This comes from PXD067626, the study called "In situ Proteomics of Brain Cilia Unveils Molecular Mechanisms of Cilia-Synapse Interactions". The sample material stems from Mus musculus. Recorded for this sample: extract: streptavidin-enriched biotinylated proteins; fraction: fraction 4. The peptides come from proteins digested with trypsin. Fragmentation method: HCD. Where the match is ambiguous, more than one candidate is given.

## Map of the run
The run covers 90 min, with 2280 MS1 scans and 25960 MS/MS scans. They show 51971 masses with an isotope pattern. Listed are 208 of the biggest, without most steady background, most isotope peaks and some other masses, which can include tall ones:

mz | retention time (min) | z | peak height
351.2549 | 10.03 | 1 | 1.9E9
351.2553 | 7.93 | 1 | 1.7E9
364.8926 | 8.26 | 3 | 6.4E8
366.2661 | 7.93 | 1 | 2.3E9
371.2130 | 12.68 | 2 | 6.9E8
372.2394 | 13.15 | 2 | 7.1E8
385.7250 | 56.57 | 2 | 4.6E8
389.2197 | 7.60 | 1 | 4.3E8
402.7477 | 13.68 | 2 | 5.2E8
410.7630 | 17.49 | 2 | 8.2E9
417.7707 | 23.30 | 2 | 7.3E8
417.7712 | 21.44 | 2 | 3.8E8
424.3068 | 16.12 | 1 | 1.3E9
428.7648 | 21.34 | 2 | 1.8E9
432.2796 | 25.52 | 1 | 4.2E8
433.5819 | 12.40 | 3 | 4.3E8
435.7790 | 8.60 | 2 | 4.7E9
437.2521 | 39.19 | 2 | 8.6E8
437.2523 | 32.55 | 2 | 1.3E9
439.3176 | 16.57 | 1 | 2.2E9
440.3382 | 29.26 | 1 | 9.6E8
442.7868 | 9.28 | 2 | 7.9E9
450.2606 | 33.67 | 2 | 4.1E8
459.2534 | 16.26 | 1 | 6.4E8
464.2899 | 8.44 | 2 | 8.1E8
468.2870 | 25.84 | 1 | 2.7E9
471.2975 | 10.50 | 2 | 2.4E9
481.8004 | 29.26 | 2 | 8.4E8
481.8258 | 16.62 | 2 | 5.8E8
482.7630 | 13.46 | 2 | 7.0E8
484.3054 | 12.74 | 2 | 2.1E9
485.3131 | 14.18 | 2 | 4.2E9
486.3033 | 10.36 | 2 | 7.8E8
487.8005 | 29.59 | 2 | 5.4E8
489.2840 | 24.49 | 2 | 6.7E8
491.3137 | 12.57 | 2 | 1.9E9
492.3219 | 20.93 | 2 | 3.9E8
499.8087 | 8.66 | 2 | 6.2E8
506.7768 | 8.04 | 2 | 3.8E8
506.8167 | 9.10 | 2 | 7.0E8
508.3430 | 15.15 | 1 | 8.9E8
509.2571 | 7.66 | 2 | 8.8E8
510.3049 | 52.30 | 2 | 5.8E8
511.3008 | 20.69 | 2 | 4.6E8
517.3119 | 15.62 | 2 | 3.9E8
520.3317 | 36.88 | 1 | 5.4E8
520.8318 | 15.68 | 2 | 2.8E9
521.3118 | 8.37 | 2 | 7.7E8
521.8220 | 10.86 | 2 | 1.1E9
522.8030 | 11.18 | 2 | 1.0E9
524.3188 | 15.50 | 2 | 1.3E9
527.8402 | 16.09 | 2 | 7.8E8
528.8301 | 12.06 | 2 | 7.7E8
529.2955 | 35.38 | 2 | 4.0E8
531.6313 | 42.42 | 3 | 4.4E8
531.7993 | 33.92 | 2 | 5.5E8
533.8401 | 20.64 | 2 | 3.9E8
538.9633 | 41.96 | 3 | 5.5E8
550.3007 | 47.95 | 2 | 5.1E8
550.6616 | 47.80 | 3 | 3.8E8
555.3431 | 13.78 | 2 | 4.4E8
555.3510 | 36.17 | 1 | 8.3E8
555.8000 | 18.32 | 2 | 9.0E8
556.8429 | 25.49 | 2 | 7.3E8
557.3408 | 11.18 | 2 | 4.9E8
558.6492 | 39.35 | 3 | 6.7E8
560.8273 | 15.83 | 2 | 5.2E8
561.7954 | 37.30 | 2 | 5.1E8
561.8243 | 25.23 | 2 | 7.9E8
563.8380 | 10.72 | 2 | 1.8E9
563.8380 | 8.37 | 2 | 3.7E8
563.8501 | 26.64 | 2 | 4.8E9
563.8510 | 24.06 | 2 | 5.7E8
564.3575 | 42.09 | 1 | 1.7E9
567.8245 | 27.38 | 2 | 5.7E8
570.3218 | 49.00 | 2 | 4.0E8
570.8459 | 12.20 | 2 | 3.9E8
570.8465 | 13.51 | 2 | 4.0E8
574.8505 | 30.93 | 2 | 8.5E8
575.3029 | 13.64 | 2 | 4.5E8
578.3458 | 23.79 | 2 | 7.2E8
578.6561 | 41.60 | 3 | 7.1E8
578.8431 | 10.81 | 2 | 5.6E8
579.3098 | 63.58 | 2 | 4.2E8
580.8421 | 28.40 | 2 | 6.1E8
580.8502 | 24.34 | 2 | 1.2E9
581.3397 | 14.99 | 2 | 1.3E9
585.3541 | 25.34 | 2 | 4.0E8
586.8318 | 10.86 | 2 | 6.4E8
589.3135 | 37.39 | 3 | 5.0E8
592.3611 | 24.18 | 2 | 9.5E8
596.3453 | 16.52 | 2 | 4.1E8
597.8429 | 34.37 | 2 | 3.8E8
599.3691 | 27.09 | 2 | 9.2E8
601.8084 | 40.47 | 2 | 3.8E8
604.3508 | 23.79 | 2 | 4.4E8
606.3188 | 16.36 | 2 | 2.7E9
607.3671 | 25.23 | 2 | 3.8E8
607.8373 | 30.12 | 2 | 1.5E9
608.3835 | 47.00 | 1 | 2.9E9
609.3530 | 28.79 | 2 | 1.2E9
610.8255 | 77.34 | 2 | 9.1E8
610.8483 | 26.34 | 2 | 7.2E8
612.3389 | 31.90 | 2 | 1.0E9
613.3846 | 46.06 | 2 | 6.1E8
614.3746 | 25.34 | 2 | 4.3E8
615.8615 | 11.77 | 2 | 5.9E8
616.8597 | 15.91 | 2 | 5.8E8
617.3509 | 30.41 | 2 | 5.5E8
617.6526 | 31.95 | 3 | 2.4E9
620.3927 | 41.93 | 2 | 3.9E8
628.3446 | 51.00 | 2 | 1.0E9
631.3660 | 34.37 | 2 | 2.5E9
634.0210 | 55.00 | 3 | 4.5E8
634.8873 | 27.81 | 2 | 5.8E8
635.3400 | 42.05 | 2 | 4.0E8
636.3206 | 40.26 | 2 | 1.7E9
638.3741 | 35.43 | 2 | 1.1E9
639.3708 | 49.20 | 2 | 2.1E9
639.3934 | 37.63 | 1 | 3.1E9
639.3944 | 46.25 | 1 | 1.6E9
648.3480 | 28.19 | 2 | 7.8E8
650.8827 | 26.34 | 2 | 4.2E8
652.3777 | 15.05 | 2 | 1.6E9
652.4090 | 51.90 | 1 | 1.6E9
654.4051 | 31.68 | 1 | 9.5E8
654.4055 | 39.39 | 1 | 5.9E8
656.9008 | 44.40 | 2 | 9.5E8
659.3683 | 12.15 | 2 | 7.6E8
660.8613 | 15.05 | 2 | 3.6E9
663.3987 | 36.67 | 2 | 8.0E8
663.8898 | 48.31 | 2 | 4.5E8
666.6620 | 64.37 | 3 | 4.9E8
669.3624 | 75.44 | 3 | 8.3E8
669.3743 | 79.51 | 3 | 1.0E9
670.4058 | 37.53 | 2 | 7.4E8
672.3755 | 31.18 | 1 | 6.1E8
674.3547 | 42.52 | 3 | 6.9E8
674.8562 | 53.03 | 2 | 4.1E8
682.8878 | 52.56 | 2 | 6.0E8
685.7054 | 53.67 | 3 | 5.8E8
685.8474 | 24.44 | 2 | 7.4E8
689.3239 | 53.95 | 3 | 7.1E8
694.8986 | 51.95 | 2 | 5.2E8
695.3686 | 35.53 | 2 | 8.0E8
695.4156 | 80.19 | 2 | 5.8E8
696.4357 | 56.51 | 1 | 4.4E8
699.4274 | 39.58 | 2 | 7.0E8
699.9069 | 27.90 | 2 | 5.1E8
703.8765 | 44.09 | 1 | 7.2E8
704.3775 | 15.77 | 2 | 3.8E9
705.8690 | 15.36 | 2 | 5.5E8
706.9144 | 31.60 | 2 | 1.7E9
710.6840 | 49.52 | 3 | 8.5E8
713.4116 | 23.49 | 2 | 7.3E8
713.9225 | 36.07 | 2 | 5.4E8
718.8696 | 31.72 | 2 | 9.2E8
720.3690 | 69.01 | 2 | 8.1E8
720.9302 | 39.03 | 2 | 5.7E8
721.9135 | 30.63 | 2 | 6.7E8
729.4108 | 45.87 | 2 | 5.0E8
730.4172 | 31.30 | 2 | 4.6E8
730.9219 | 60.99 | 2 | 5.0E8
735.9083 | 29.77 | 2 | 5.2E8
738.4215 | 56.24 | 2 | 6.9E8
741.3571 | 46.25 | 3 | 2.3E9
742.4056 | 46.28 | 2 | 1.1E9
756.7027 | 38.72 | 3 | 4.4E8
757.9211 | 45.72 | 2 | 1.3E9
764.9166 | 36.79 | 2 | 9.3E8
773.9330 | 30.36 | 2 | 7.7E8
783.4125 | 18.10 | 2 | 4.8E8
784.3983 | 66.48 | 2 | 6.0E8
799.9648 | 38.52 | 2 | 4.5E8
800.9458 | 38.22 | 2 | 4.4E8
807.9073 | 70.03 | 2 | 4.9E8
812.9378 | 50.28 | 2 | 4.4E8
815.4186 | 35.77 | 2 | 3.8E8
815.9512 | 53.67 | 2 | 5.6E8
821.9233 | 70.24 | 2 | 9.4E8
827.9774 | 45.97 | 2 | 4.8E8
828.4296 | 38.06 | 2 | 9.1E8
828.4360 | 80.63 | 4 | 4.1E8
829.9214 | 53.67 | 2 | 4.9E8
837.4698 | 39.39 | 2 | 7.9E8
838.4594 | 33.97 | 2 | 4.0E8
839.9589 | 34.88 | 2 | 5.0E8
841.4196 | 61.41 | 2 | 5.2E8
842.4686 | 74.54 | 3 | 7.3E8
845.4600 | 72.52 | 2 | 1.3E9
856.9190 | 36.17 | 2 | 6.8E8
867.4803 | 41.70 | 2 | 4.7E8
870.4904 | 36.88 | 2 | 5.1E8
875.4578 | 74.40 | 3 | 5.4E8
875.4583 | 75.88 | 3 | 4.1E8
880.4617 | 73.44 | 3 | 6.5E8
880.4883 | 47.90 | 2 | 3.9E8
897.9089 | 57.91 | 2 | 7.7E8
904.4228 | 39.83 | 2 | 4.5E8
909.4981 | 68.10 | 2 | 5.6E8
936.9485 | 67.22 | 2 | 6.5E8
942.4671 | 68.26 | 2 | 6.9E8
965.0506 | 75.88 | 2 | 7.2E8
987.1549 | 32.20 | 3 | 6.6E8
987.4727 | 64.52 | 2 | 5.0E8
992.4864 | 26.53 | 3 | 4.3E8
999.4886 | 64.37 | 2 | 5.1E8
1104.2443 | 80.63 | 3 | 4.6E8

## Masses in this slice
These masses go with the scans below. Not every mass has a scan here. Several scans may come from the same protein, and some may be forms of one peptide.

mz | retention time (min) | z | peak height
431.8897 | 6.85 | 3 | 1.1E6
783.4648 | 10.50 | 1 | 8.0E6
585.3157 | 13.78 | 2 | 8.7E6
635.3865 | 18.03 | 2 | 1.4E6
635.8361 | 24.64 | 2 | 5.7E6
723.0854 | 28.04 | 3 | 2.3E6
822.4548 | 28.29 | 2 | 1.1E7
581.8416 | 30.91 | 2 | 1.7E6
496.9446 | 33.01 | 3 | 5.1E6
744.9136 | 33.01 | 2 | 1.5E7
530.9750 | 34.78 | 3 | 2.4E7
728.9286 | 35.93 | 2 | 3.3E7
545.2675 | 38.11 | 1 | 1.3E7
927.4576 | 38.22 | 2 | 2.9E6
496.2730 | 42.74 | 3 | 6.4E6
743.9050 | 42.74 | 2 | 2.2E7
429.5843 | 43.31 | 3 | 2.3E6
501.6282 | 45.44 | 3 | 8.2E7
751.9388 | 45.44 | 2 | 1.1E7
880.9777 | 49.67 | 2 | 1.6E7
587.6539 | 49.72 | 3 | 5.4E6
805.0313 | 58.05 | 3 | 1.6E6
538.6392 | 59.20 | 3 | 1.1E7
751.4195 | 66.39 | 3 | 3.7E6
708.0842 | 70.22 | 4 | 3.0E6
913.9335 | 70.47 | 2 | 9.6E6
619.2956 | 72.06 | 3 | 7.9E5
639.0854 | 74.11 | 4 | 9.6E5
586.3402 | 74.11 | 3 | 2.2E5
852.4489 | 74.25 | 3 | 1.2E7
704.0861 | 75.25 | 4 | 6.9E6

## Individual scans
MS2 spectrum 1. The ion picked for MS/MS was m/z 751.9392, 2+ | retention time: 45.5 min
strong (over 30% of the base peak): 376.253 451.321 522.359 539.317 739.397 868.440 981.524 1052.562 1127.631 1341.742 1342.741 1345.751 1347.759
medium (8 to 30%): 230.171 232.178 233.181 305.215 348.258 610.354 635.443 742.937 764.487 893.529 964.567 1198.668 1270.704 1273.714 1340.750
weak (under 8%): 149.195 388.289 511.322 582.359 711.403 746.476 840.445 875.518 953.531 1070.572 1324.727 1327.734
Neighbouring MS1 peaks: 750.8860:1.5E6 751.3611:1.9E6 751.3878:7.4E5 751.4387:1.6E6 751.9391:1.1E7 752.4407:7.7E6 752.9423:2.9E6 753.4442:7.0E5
Suggested sequence: (+304.21)-AYAEELAK(+304.21), 99%
Protein: Very-long-chain 3-oxoacyl-CoA reductase (Hsd17b12, O70503)
Assignments:
868.440 b5
376.253 b1
451.321 y1
981.524 b6
1052.562 b7
522.359 y2
1127.631 y7
739.397 b4
539.317 b2
635.443 y3
610.354 b3
964.567 y6
764.487 y4
893.529 y5
742.937 prec-H2O(2+)
305.215 tag ion
348.258 a1
840.445 a5
511.322 a2
953.531 a6
711.403 a4
582.359 a3
746.476 y4-H2O
875.518 y5-H2O

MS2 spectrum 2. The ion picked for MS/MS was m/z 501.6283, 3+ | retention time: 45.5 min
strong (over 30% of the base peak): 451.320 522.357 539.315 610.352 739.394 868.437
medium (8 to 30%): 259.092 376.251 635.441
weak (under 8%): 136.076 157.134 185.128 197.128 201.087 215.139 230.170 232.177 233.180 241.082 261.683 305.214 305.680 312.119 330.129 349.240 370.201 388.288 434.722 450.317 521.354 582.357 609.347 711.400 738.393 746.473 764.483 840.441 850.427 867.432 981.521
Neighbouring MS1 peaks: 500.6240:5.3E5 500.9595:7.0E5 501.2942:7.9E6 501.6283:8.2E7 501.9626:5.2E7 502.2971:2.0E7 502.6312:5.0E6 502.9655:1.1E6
Same neutral mass as scan 1, in a different charge state and at about the same time. Shared peaks include that scan's b3, b4, b5, b6, y1, y2, y3 and y4.
Suggested sequence: (+304.21)-AYAEELAK(+304.21), 99%
Protein: Very-long-chain 3-oxoacyl-CoA reductase (Hsd17b12, O70503)
Assignments:
868.437 b5
522.357 y2
451.320 y1
739.394 b4
610.352 b3
539.315 b2
635.441 y3
376.251 b1
259.092 internal-EE
840.441 a5
201.087 internal-AE
241.082 internal-EE-H2O
157.134 internal-LA-CO
711.400 a4
764.483 y4
305.214 tag ion
185.128 internal-LA
136.076 imm Y
261.683 y2(2+)
850.427 b5-H2O
746.473 y4-H2O
981.521 b6
582.357 a3
330.129 internal-AEE
312.119 internal-AEE-H2O

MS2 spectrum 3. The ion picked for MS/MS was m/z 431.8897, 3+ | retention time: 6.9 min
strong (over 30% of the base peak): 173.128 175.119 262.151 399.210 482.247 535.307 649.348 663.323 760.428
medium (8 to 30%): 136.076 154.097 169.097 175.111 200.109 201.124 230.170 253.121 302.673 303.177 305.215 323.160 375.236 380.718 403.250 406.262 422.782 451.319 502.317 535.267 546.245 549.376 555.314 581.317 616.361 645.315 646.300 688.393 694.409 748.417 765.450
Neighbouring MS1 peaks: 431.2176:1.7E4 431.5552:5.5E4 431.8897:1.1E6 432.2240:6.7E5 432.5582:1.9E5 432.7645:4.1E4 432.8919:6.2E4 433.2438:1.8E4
Suggested sequence: (+304.21)-TENVM(+15.99)HSR, 99%
Protein: G protein-regulated inducer of neurite outgrowth 1 (Gprin1, Q3UNH4)
Assignments:
649.348 b3
399.210 y3
482.247 y4-CH4SO
175.119 y1
535.307 b2
262.151 y2
546.245 y4
406.262 b1
645.315 y5
748.417 b4
323.160 y5(2+)
305.215 tag ion
581.317 y5-CH4SO
200.109 y3(2+)

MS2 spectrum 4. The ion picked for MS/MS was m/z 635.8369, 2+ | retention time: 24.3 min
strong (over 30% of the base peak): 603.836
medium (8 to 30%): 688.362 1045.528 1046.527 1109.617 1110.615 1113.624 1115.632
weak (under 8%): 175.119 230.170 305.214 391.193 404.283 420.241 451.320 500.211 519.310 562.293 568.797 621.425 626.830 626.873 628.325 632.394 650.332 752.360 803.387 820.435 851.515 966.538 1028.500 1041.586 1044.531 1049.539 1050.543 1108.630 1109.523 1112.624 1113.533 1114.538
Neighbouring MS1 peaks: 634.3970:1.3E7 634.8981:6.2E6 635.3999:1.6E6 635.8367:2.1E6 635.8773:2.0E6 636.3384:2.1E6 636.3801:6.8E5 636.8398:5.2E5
Suggested sequence: (+304.21)-VDLM(+15.99)TSER, 90%
Protein: G protein-regulated inducer of neurite outgrowth 1 (Gprin1, Q3UNH4)
Assignments:
603.836 prec-CH4SO(2+)
688.362 y6-CH4SO
519.310 b2
175.119 y1
626.830 prec-H2O(2+)
752.360 y6
632.394 b3
305.214 tag ion
404.283 b1
803.387 y7-CH4SO
391.193 y3

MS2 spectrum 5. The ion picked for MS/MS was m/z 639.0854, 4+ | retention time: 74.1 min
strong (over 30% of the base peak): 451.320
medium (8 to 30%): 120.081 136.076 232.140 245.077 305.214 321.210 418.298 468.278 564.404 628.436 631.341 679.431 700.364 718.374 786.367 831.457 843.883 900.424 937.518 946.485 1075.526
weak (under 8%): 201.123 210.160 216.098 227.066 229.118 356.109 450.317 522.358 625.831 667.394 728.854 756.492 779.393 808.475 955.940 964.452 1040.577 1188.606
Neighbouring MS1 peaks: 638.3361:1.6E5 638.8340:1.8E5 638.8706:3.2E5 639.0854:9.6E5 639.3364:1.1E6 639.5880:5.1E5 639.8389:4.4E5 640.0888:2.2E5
Suggested sequence: (+304.21)-YYSLDELSQGGVEEDLK(+304.21), 99%
Protein: Serine/threonine-protein phosphatase CPPED1 (Cpped1, Q8BFS6)
Assignments:
451.320 y1
1075.526 b6
564.404 y2
718.374 b3
946.485 b5
679.431 y3
631.341 b2
245.077 internal-DE
831.457 b4
700.364 b3-H2O
136.076 imm Y
305.214 tag ion
937.518 y5
468.278 b1
1188.606 b7
201.123 internal-SL
229.118 internal-LD
808.475 y4
227.066 internal-DE-H2O
216.098 internal-SQ

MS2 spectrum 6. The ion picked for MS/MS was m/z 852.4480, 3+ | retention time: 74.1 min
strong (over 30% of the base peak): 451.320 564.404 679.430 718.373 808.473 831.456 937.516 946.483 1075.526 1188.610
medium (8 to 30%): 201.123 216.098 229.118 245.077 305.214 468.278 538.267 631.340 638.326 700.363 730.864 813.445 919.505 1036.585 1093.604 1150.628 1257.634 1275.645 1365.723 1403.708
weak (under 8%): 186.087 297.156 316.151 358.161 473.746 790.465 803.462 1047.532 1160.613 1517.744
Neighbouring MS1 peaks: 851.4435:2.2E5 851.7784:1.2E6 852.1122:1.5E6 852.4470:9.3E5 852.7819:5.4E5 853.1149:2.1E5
Suggested sequence: (+304.21)-YYSLDELSQGGVEEDLK(+304.21) with an M+2 precursor, 99%
Protein: Serine/threonine-protein phosphatase CPPED1 (Cpped1, Q8BFS6)
Assignments:
451.320 y1
1075.526 b6
937.516 y5
946.483 b5
564.404 y2
1188.610 b7
808.473 y4
679.430 y3
718.373 b3
831.456 b4
631.340 b2
1150.628 y8
1275.645 b8
468.278 b1
245.077 internal-DE
1257.634 b8-H2O
919.505 y5-H2O
1093.604 y7
700.363 b3-H2O
229.118 internal-LD
216.098 internal-SQ
305.214 tag ion
1365.723 y10
1036.585 y6
813.445 b4-H2O
1403.708 b9
201.123 internal-SL
1047.532 a6
1517.744 b11
358.161 internal-LDE
790.465 y4-H2O
803.462 a4
186.087 internal-QG
316.151 internal-SLD
1160.613 a7

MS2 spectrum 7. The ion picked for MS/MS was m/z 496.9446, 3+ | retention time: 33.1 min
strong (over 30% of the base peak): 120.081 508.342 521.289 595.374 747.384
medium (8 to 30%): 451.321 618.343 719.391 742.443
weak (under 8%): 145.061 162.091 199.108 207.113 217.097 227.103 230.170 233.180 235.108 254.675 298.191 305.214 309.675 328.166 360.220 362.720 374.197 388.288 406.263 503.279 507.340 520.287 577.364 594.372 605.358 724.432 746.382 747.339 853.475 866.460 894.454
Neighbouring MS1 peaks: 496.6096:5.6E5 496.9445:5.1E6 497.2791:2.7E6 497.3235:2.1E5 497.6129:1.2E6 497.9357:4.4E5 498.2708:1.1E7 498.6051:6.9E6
Suggested sequence: (+304.21)-TDPEFSGK(+304.21), 99%
Protein: G protein-regulated inducer of neurite outgrowth 1 (Gprin1, Q3UNH4)
Assignments:
120.081 imm F
747.384 b4
521.289 b2
595.374 y3
508.342 y2
742.443 y4
451.321 y1
618.343 b3
719.391 a4
227.103 internal-PE
207.113 internal-FS-CO
235.108 internal-FS
894.454 b5
406.263 b1
724.432 y4-H2O
577.364 y3-H2O
199.108 internal-PE-CO
305.214 tag ion
145.061 internal-SG
298.191 y3(2+)
866.460 a5
362.720 y4-H2O(2+)
503.279 b2-H2O
853.475 y5-H2O
217.097 internal-FS-H2O
254.675 y2(2+)

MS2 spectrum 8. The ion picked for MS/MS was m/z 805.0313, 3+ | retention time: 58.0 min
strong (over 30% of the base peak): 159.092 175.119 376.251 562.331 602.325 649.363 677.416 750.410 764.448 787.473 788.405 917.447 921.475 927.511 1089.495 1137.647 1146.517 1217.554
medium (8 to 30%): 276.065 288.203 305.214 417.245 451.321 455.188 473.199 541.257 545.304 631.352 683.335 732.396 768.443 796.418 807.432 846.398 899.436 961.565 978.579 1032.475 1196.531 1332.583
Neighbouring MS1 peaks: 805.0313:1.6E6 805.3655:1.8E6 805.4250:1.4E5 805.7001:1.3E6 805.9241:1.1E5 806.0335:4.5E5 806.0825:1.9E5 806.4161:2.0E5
Suggested sequence: (+304.21)-AWSTGNC(+57.02)DAGGDEWGQEIR, 99%
Protein: Serine/threonine-protein phosphatase CPPED1 (Cpped1, Q8BFS6)
Assignments:
1146.517 y10
602.325 y5
376.251 b1
788.405 y6
562.331 b2
649.363 b3
917.447 y7
1217.554 y11
175.119 y1
1089.495 y9
921.475 b6
750.410 b4
159.092 imm W
288.203 y2
1332.583 y12
807.432 b5
1032.475 y8
417.245 y3
631.352 b3-H2O
1196.531 b8
732.396 b4-H2O
276.065 internal-C(+57.02)D
305.214 tag ion
899.436 y7-H2O
545.304 y4

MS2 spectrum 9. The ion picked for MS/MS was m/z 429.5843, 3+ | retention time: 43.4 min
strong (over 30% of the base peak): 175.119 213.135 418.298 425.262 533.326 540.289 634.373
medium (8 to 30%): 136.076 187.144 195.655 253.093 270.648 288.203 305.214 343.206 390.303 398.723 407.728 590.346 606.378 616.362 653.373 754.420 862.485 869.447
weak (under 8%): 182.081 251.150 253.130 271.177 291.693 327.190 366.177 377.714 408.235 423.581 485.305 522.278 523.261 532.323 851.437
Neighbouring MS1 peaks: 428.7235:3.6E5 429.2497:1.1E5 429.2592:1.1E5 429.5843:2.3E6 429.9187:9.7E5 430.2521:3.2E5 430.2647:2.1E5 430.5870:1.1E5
Suggested sequence: (+304.21)-IDTLDHIR, 99%
Protein: Serine/threonine-protein phosphatase 2A catalytic subunit beta isoform (Ppp2cb, P62715) (or a close relative)
Assignments:
533.326 b2
540.289 y4
425.262 y3
634.373 b3
175.119 y1
418.298 b1
213.135 y3(2+)
288.203 y2
653.373 y5
869.447 y7
616.362 b3-H2O
253.093 internal-DH
305.214 tag ion
754.420 y6
862.485 b5
270.648 y4(2+)
390.303 a1
606.378 a3
327.190 y5(2+)
523.261 y4-NH3
366.177 internal-LDH
851.437 y7-H2O
377.714 y6(2+)
522.278 y4-H2O
408.235 y3-NH3
251.150 internal-HI
423.581 prec-H2O(3+)
271.177 y2-NH3

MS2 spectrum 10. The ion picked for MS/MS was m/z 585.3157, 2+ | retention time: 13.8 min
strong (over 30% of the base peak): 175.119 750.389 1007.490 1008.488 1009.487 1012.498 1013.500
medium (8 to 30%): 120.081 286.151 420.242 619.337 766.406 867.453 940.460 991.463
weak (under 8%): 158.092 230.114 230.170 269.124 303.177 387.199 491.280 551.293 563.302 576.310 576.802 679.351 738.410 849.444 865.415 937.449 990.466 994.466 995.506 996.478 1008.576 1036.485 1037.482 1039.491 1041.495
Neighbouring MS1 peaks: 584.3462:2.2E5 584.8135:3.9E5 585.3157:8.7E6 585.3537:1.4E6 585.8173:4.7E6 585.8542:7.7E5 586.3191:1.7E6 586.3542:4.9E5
Suggested sequence: (+304.21)-DAQFTQR, 99%
Protein: Complexin-3 (Cplx3, Q8R1B5)
Assignments:
750.389 y6
175.119 y1
619.337 b3
420.242 b1
766.406 b4
120.081 imm F
867.453 b5
286.151 y2-NH3
576.310 prec-H2O(2+)
995.506 b6
491.280 b2
849.444 b5-H2O
158.092 y1-NH3
387.199 y3-NH3
576.802 prec-NH3(2+)
738.410 a4
551.293 y4
303.177 y2
679.351 y5

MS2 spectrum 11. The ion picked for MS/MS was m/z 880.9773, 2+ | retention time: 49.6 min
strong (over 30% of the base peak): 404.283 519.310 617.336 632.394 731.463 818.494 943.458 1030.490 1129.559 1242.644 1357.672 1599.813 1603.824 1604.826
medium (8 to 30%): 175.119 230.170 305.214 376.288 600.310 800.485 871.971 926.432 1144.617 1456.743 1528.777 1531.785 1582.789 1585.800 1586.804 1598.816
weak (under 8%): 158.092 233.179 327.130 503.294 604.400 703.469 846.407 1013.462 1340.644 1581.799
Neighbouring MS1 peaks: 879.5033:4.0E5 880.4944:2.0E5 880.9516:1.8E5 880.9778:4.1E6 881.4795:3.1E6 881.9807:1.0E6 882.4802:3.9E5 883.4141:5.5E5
Suggested sequence: (+304.21)-VDIVSPGGDNAGSLR, 99%
Protein: G protein-regulated inducer of neurite outgrowth 1 (Gprin1, Q3UNH4)
Assignments:
1242.644 y13
617.336 y6
519.310 b2
1357.672 y14
943.458 y10
1030.490 y11
731.463 b4
1129.559 y12
632.394 b3
818.494 b5
404.283 b1
175.119 y1
871.971 prec-H2O(2+)
1144.617 b9
376.288 a1
800.485 b5-H2O
305.214 tag ion
926.432 y10-NH3
600.310 y6-NH3
503.294 y5
846.407 y9
327.130 internal-PGGD
604.400 a3
1013.462 y11-NH3
703.469 a4
158.092 y1-NH3
1340.644 y14-NH3

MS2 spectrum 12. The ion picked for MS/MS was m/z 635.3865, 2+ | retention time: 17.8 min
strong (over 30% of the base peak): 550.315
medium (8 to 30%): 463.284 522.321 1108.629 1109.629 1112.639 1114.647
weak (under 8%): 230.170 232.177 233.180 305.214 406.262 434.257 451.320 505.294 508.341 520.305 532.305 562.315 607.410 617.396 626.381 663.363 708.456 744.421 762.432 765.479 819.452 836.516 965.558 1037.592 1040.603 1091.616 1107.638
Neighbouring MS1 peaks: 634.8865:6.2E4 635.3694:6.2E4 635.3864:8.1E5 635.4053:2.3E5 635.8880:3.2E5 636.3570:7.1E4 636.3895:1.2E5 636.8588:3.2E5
Suggested sequence: (+304.21)-EAGTVGK(+304.21), 99%
Protein: Ketosamine-3-kinase (Fn3krp, Q8K274)
Assignments:
434.257 b1
508.341 y2
406.262 a1
836.516 y6
762.432 b5
765.479 y5
663.363 b4
626.381 prec-H2O(2+)
607.410 y3
305.214 tag ion
505.294 b2
451.320 y1
819.452 b6
708.456 y4
562.315 b3
744.421 b5-H2O

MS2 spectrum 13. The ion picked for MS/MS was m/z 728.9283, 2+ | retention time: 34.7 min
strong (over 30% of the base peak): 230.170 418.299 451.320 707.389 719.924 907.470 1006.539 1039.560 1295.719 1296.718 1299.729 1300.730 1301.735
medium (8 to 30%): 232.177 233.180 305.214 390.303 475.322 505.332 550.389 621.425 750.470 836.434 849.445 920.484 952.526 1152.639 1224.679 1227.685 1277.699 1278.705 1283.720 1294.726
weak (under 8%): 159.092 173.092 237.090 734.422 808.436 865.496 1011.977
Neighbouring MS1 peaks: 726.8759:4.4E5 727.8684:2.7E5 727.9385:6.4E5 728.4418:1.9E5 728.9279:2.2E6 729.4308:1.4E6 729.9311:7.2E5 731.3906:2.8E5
Suggested sequence: (+304.21)-LSSDEAVK(+304.21), 99%
Protein: TRAF3-interacting protein 1 (Traf3ip1, Q149C2)
Assignments:
451.320 y1
1006.539 b7
907.470 b6
719.924 prec-H2O(2+)
707.389 b4
1039.560 y7
418.299 b1
750.470 y4
550.389 y2
305.214 tag ion
836.434 b5
621.425 y3
390.303 a1
505.332 b2
952.526 y6
865.496 y5
808.436 a5

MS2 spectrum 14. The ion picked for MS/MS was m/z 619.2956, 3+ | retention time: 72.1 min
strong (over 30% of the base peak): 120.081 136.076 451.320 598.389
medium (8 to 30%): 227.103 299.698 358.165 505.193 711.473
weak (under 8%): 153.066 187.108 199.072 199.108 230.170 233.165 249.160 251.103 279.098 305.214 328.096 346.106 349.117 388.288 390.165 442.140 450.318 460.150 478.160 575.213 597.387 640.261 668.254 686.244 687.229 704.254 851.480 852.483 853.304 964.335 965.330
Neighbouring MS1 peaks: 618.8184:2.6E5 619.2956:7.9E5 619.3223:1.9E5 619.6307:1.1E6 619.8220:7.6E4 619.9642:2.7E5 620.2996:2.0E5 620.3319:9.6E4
Suggested sequence: (+42.01)-SSM(+15.99)NPEYDYLFK(+304.21), 99%
Protein: Ras-related protein Rab-1A (Rab1a, P62821)
Assignments:
598.389 y2
451.320 y1
136.076 imm Y
120.081 imm F
505.193 internal-PEYD
711.473 y3
227.103 internal-PE
299.698 y2(2+)
346.106 b3-H2O
478.160 b4
704.254 b6
687.229 b6-NH3
279.098 internal-YD
349.117 internal-SM(+15.99)N
668.254 internal-PEYDY
460.150 b4-H2O
251.103 internal-YD-CO
575.213 b5
640.261 b6-CH4SO
390.165 internal-PEY
305.214 tag ion
964.335 b8-H2O
686.244 b6-H2O
199.108 internal-PE-CO
199.072 b2-H2O

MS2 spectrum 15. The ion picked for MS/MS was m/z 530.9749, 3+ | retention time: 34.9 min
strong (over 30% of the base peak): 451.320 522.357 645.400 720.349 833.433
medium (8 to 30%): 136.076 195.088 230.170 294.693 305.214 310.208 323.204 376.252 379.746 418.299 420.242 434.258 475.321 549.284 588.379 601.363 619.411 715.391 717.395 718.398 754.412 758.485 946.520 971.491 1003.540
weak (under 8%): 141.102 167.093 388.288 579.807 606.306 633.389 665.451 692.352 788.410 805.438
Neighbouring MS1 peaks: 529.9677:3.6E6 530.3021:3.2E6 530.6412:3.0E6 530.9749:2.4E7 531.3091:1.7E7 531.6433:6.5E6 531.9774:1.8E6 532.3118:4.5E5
Suggested sequence: (+304.21)-EDGNILGHK(+304.21), 99%
Protein: Green fluorescent protein (GFP, P42212, Aequorea victoria)
Assignments:
720.349 b4
451.320 y1
645.400 y3
833.433 b5
1003.540 b7
294.693 y2(2+)
588.379 y2
323.204 y3(2+)
758.485 y4
946.520 b6
379.746 y4(2+)
549.284 b2
305.214 tag ion
195.088 internal-GH
434.258 b1
805.438 a5
692.352 a4
167.093 internal-GH-CO
606.306 b3

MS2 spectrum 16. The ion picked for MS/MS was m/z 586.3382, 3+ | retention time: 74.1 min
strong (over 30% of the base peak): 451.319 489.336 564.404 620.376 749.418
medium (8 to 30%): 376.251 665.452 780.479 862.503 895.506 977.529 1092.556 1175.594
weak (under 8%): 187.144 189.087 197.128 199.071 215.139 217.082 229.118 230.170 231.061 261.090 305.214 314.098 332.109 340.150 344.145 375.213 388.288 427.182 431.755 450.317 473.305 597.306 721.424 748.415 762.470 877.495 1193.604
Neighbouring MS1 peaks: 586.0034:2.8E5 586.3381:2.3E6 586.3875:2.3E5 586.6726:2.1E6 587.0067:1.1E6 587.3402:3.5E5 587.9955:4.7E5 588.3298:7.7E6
Suggested sequence: (+304.21)-AIMELDDTLK(+304.21), 99%
Protein: Serine/threonine-protein phosphatase 2A catalytic subunit beta isoform (Ppp2cb, P62715) (or a close relative)
Assignments:
451.319 y1
749.418 b4
564.404 y2
620.376 b3
489.336 b2
862.503 b5
665.452 y3
977.529 b6
1175.594 b8-H2O
376.251 b1
1092.556 b7
895.506 y5
780.479 y4
314.098 internal-DDT-H2O
877.495 y5-H2O
229.118 internal-LD
261.090 internal-ME
344.145 internal-LDD
187.144 internal-TL-CO
332.109 internal-DDT
762.470 y4-H2O
217.082 internal-DT
305.214 tag ion
721.424 a4
1193.604 b8
231.061 internal-DD
197.128 internal-TL-H2O
215.139 internal-TL
199.071 internal-DT-H2O
189.087 internal-DT-CO

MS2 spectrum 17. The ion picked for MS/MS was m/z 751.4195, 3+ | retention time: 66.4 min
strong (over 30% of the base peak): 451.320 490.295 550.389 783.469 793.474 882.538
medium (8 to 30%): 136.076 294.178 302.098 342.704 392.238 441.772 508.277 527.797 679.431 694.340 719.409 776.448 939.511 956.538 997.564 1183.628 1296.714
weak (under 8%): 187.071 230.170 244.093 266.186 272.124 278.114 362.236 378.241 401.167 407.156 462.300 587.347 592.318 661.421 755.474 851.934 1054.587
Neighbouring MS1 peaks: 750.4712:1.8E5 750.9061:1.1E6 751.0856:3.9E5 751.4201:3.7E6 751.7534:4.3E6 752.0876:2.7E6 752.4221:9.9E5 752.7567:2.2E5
Suggested sequence: (+304.21)-GQPPVVDGELYNEVK(+304.21), 99%
Protein: Nuclear migration protein nudC (Nudc, O35685)
Assignments:
490.295 b2
451.320 y1
783.469 b5
550.389 y2
793.474 y4
882.538 b6
1183.628 b9
956.538 y5
136.076 imm Y
679.431 y3
997.564 b7
302.098 internal-DGE
1296.714 b10
508.277 internal-PPVVD
939.511 y5-NH3
776.448 y4-NH3
362.236 b1
187.071 internal-GE
401.167 internal-VDGE
462.300 a2
272.124 internal-VDG
244.093 internal-NE
755.474 a5
407.156 internal-YNE
661.421 y3-H2O
278.114 internal-YN
1054.587 b8
587.347 b3

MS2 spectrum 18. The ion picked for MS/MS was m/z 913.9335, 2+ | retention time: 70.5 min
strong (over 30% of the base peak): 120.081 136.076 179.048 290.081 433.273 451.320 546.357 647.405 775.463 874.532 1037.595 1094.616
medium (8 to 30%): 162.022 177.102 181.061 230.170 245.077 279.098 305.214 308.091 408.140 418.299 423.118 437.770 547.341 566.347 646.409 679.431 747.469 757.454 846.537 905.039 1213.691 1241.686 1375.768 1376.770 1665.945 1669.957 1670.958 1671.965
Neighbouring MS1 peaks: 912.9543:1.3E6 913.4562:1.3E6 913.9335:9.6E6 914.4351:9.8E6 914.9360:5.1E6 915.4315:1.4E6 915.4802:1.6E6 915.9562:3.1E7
Suggested sequence: (+304.21)-QITQVYGFYDEC(+57.02), 99%
Protein: Serine/threonine-protein phosphatase 2A catalytic subunit beta isoform (Ppp2cb, P62715) (or a close relative)
Assignments:
775.463 b4
874.532 b5
179.048 y1
136.076 imm Y
1094.616 b7
290.081 y2-H2O
433.273 b1
120.081 imm F
1037.595 b6
546.357 b2
647.405 b3
1241.686 b8
279.098 internal-YD
1213.691 a8
846.537 a5
757.454 b4-H2O
305.214 tag ion
245.077 internal-DE
308.091 y2
423.118 y3
747.469 a4
408.140 internal-YDE

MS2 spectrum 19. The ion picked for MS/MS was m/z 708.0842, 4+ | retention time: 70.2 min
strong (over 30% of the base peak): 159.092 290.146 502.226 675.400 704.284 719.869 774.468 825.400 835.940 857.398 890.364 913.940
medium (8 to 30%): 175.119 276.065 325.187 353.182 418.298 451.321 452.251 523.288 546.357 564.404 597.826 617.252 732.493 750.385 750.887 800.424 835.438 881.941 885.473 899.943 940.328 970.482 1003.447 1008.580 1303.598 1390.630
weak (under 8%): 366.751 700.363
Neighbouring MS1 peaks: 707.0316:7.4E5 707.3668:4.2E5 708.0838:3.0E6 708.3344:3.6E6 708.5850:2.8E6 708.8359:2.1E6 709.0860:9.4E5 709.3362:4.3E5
Suggested sequence: (+304.21)-LQEVPHEGPM(+15.99)C(+57.02)DLLWSDPDDR, 99%
Protein: Serine/threonine-protein phosphatase 2A catalytic subunit beta isoform (Ppp2cb, P62715) (or a close relative)
Assignments:
502.226 y4
857.398 b12(2+)
890.364 y7
159.092 imm W
913.940 b13(2+)
704.284 y6
290.146 y2
675.400 b3
774.468 b4
719.869 b10(2+)
175.119 y1
1003.447 y8
970.482 b14(2+)
597.826 b8(2+)
617.252 y5
418.298 b1
546.357 b2
276.065 internal-C(+57.02)D
1008.580 b6

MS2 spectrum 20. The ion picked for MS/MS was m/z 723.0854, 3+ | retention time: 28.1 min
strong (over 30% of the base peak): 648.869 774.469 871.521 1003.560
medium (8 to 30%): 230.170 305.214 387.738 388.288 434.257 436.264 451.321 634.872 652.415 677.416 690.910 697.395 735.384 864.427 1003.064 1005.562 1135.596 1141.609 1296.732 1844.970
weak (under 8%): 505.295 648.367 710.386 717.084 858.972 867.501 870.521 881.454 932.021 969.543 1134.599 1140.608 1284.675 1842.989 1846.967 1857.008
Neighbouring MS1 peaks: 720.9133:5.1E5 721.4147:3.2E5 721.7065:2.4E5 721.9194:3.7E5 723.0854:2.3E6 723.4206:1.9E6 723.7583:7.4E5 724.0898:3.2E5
Suggested sequence: (+304.21)-EATEEK(+304.21)PPPEK(+304.21), 99%
Protein: Testis-expressed protein 2 (Tex2, Q6ZPJ0)
Assignments:
871.521 y5
648.869 b6(2+)
774.469 y4
677.416 y3
1296.732 b6
697.395 b7(2+)
864.427 b5
436.264 y5(2+)
451.321 y1
387.738 y4(2+)
434.257 b1
305.214 tag ion
652.415 y6(2+)
735.384 b4
867.501 y10(2+)
717.084 prec-H2O(3+)
505.295 b2
858.972 b10(2+)

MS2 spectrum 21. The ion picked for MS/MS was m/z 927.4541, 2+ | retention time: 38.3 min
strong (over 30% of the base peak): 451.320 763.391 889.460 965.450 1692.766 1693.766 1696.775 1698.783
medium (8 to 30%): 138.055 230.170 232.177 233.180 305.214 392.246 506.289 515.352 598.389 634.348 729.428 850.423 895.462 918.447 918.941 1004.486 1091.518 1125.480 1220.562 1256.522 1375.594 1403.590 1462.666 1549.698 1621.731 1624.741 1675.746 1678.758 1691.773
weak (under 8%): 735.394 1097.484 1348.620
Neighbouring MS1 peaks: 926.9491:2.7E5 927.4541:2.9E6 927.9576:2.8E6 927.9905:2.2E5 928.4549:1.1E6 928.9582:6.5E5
Suggested sequence: (+304.21)-SNQESDC(+57.02)MFK(+304.21), 99%
Protein: Glycerol-3-phosphate phosphatase (Pgp, Q8CHP8)
Assignments:
965.450 b6
889.460 y4
451.320 y1
763.391 b4
1403.590 b9
918.941 prec-NH3(2+)
1091.518 y6
598.389 y2
1256.522 b8
1125.480 b7
918.447 prec-H2O(2+)
305.214 tag ion
392.246 b1
634.348 b3
1220.562 y7
1462.666 y9
1004.486 y5
729.428 y3
506.289 b2
850.423 b5
1375.594 a9
1348.620 y8
1097.484 a7
735.394 a4

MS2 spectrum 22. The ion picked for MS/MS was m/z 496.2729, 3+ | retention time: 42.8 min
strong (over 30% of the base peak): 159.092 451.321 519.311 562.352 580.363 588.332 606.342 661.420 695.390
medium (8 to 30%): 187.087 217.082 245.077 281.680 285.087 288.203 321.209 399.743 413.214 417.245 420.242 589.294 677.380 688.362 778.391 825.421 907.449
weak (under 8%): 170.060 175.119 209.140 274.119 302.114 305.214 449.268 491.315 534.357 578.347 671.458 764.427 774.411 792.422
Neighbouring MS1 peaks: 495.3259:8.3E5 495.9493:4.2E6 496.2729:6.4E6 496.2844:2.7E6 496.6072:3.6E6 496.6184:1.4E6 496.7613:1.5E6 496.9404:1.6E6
Suggested sequence: (+304.21)-DVSWDEK(+304.21), 99%
Protein: G protein-regulated inducer of neurite outgrowth 1 (Gprin1, Q3UNH4)
Assignments:
159.092 imm W
606.342 b3
451.321 y1
695.390 y3
580.363 y2
562.352 y2-H2O
519.311 b2
588.332 b3-H2O
420.242 b1
907.449 b5
677.380 y3-H2O
245.077 internal-DE
217.082 internal-DE-CO
281.680 y2-H2O(2+)
305.214 tag ion
302.114 internal-WD
578.347 a3
792.422 b4
274.119 internal-SW
764.427 a4
491.315 a2
774.411 b4-H2O

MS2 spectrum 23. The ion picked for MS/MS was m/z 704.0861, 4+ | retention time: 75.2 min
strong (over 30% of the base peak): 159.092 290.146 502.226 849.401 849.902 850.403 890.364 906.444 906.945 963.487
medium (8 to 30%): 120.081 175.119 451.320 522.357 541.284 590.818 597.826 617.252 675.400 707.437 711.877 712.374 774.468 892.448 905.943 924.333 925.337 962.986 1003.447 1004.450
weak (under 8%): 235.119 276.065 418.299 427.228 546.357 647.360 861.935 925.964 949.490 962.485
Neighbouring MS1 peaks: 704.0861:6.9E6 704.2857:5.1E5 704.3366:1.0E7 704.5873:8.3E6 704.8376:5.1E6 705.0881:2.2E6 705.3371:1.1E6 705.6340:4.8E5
Relative to scan 19, the neutral mass is about 15.99 Da lighter. Recurring here: that scan's b4, b8(2+), y1, y2, y4, y5, y7 and y8. Shifted by that mass, divided by the ion's charge: that scan's b10(2+) to 711.877, b12(2+) to 849.401, b13(2+) to 905.943, b14(2+) to 962.485.
Suggested sequence: (+304.21)-LQEVPHEGPMC(+57.02)DLLWSDPDDR, 99%
Protein: Serine/threonine-protein phosphatase 2A catalytic subunit beta isoform (Ppp2cb, P62715) (or a close relative)
Assignments:
502.226 y4
159.092 imm W
890.364 y7
290.146 y2
849.401 b12(2+)
774.468 b4
175.119 y1
675.400 b3
712.374 b10(2+) isotope
905.943 b13(2+)
711.877 b10(2+)
1004.450 y8 isotope
1003.447 y8
617.252 y5
597.826 b8(2+)
418.299 b1
546.357 b2
962.485 b14(2+)
276.065 internal-C(+57.02)D
235.119 internal-PH

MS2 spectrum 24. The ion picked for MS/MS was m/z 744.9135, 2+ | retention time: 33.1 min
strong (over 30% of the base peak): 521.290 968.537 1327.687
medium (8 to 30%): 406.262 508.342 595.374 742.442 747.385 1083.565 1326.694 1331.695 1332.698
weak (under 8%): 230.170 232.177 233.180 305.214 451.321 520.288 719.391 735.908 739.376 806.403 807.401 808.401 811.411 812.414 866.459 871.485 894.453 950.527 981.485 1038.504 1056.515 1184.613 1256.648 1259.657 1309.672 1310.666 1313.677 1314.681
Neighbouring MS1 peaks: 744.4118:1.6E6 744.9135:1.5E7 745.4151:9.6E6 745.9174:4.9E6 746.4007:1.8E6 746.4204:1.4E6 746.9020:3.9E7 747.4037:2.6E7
The same neutral mass as scan 7, at another charge and at about the same time. Recurring here: scan 7's b1, b2, b4, b5, y1, y2, y3 and y4.
Suggested sequence: (+304.21)-TDPEFSGK(+304.21), 99%
Protein: G protein-regulated inducer of neurite outgrowth 1 (Gprin1, Q3UNH4)
Assignments:
968.537 y6
521.290 b2
595.374 y3
742.442 y4
508.342 y2
747.385 b4
1083.565 y7
406.262 b1
894.453 b5
735.908 prec-H2O(2+)
981.485 b6
305.214 tag ion
451.321 y1
866.459 a5
950.527 y6-H2O
1038.504 b7
871.485 y5
719.391 a4

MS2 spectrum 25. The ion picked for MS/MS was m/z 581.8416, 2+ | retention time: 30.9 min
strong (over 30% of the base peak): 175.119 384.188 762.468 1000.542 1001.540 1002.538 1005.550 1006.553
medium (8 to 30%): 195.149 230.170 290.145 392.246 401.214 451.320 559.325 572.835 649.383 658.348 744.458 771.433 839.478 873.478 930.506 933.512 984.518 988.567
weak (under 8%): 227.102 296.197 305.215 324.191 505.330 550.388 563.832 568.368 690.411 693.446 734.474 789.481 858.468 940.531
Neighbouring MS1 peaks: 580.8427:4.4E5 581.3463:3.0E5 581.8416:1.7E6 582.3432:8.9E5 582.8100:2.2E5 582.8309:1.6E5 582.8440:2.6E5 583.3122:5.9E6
Suggested sequence: (+304.21)-SIGSLPER, 95%
Protein: G protein-regulated inducer of neurite outgrowth 1 (Gprin1, Q3UNH4)
Assignments:
175.119 y1
762.468 b5
384.188 y3-NH3
649.383 b4
572.835 prec-H2O(2+)
988.567 b7
401.214 y3
392.246 b1
771.433 y7
658.348 y6
744.458 b5-H2O
734.474 a5
305.215 tag ion
505.330 b2

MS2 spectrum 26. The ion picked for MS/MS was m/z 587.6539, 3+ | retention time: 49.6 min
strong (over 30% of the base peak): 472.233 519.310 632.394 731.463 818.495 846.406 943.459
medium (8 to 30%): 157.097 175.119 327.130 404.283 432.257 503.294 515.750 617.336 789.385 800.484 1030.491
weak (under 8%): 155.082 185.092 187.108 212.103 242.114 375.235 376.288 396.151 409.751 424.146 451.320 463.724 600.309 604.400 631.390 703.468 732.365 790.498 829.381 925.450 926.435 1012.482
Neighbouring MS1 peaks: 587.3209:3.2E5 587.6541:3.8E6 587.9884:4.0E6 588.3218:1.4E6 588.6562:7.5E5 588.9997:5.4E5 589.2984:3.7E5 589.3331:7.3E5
The same neutral mass as scan 11, in a different charge state and at about the same time. Shared peaks include scan 11's b4, b5, y1, y5, y6, y9, y10 and y11.
Suggested sequence: (+304.21)-VDIVSPGGDNAGSLR, 99%
Protein: G protein-regulated inducer of neurite outgrowth 1 (Gprin1, Q3UNH4)
Assignments:
632.394 b3
519.310 b2
472.233 y10(2+)
943.459 y10
846.406 y9
731.463 b4
818.495 b5
1030.491 y11
617.336 y6
789.385 y8
800.484 b5-H2O
432.257 y4
515.750 y11(2+)
175.119 y1
503.294 y5
404.283 b1
157.097 internal-SP-CO
327.130 internal-PGGD
155.082 internal-PG
604.400 a3
732.365 y7
703.468 a4
185.092 internal-SP
187.108 internal-VS
790.498 a5
212.103 internal-PGG
926.435 y10-NH3
242.114 internal-SPG
829.381 y9-NH3
600.309 y6-NH3
376.288 a1
375.235 y3
1012.482 y11-H2O
925.450 y10-H2O
463.724 y10-NH3(2+)

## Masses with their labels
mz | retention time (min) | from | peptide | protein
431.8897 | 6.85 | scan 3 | (+304.21)-TENVM(+15.99)HSR | Gprin1
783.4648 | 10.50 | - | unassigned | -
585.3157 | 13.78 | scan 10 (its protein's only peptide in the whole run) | (+304.21)-DAQFTQR | Cplx3 (rests on one peptide)
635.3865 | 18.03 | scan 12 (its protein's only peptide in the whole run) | (+304.21)-EAGTVGK(+304.21) | Fn3krp (rests on one peptide)
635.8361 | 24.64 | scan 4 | (+304.21)-VDLM(+15.99)TSER | Gprin1
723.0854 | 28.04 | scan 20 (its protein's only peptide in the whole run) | (+304.21)-EATEEK(+304.21)PPPEK(+304.21) | Tex2 (rests on one peptide)
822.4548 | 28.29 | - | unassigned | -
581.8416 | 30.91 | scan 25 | (+304.21)-SIGSLPER | Gprin1
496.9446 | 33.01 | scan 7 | (+304.21)-TDPEFSGK(+304.21) | Gprin1
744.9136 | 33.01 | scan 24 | (+304.21)-TDPEFSGK(+304.21) | Gprin1
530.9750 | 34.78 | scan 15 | (+304.21)-EDGNILGHK(+304.21) | GFP
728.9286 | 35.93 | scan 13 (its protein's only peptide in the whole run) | (+304.21)-LSSDEAVK(+304.21) | Traf3ip1 (rests on one peptide)
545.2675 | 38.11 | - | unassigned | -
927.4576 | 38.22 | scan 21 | (+304.21)-SNQESDC(+57.02)MFK(+304.21) | Pgp
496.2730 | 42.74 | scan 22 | (+304.21)-DVSWDEK(+304.21) | Gprin1
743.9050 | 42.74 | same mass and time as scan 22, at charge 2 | (+304.21)-DVSWDEK(+304.21) | Gprin1
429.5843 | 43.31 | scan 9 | (+304.21)-IDTLDHIR | Ppp2cb (or a close relative)
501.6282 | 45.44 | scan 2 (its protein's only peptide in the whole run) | (+304.21)-AYAEELAK(+304.21) | Hsd17b12 (rests on one peptide)
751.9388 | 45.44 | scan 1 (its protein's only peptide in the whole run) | (+304.21)-AYAEELAK(+304.21) | Hsd17b12 (rests on one peptide)
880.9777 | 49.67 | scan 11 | (+304.21)-VDIVSPGGDNAGSLR | Gprin1
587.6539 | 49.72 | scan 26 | (+304.21)-VDIVSPGGDNAGSLR | Gprin1
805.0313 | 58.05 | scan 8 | (+304.21)-AWSTGNC(+57.02)DAGGDEWGQEIR | Cpped1
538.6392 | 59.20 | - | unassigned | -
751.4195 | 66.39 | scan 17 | (+304.21)-GQPPVVDGELYNEVK(+304.21) | Nudc
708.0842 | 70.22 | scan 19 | (+304.21)-LQEVPHEGPM(+15.99)C(+57.02)DLLWSDPDDR | Ppp2cb (or a close relative)
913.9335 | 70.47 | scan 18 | (+304.21)-QITQVYGFYDEC(+57.02) | Ppp2cb (or a close relative)
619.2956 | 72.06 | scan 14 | (+42.01)-SSM(+15.99)NPEYDYLFK(+304.21) | Rab1a
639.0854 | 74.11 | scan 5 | (+304.21)-YYSLDELSQGGVEEDLK(+304.21) | Cpped1
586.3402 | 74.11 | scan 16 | (+304.21)-AIMELDDTLK(+304.21) | Ppp2cb (or a close relative)
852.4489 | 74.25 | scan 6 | (+304.21)-YYSLDELSQGGVEEDLK(+304.21) with an M+2 precursor | Cpped1
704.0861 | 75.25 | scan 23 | (+304.21)-LQEVPHEGPMC(+57.02)DLLWSDPDDR | Ppp2cb (or a close relative)

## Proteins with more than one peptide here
- Scans 3, 4, 7, 11, 22, 24, 25 and 26: 6 peptides of G protein-regulated inducer of neurite outgrowth 1 (Gprin1, Q3UNH4). These scans cover residues 178-192, 206-213, 247-254, 523-530, 665-672 and 834-840 of its 932 residues.
- Scans 5, 6 and 8: 2 peptides of Serine/threonine-protein phosphatase CPPED1 (Cpped1, Q8BFS6). These scans cover residues 48-66 and 291-307 of its 312 residues.
- Scans 9, 16, 18, 19 and 23: 4 peptides of Serine/threonine-protein phosphatase 2A catalytic subunit beta isoform (Ppp2cb, P62715). These scans cover residues 122-133, 174-181, 186-206 and 274-283 of its 309 residues. Each could also come from a close relative.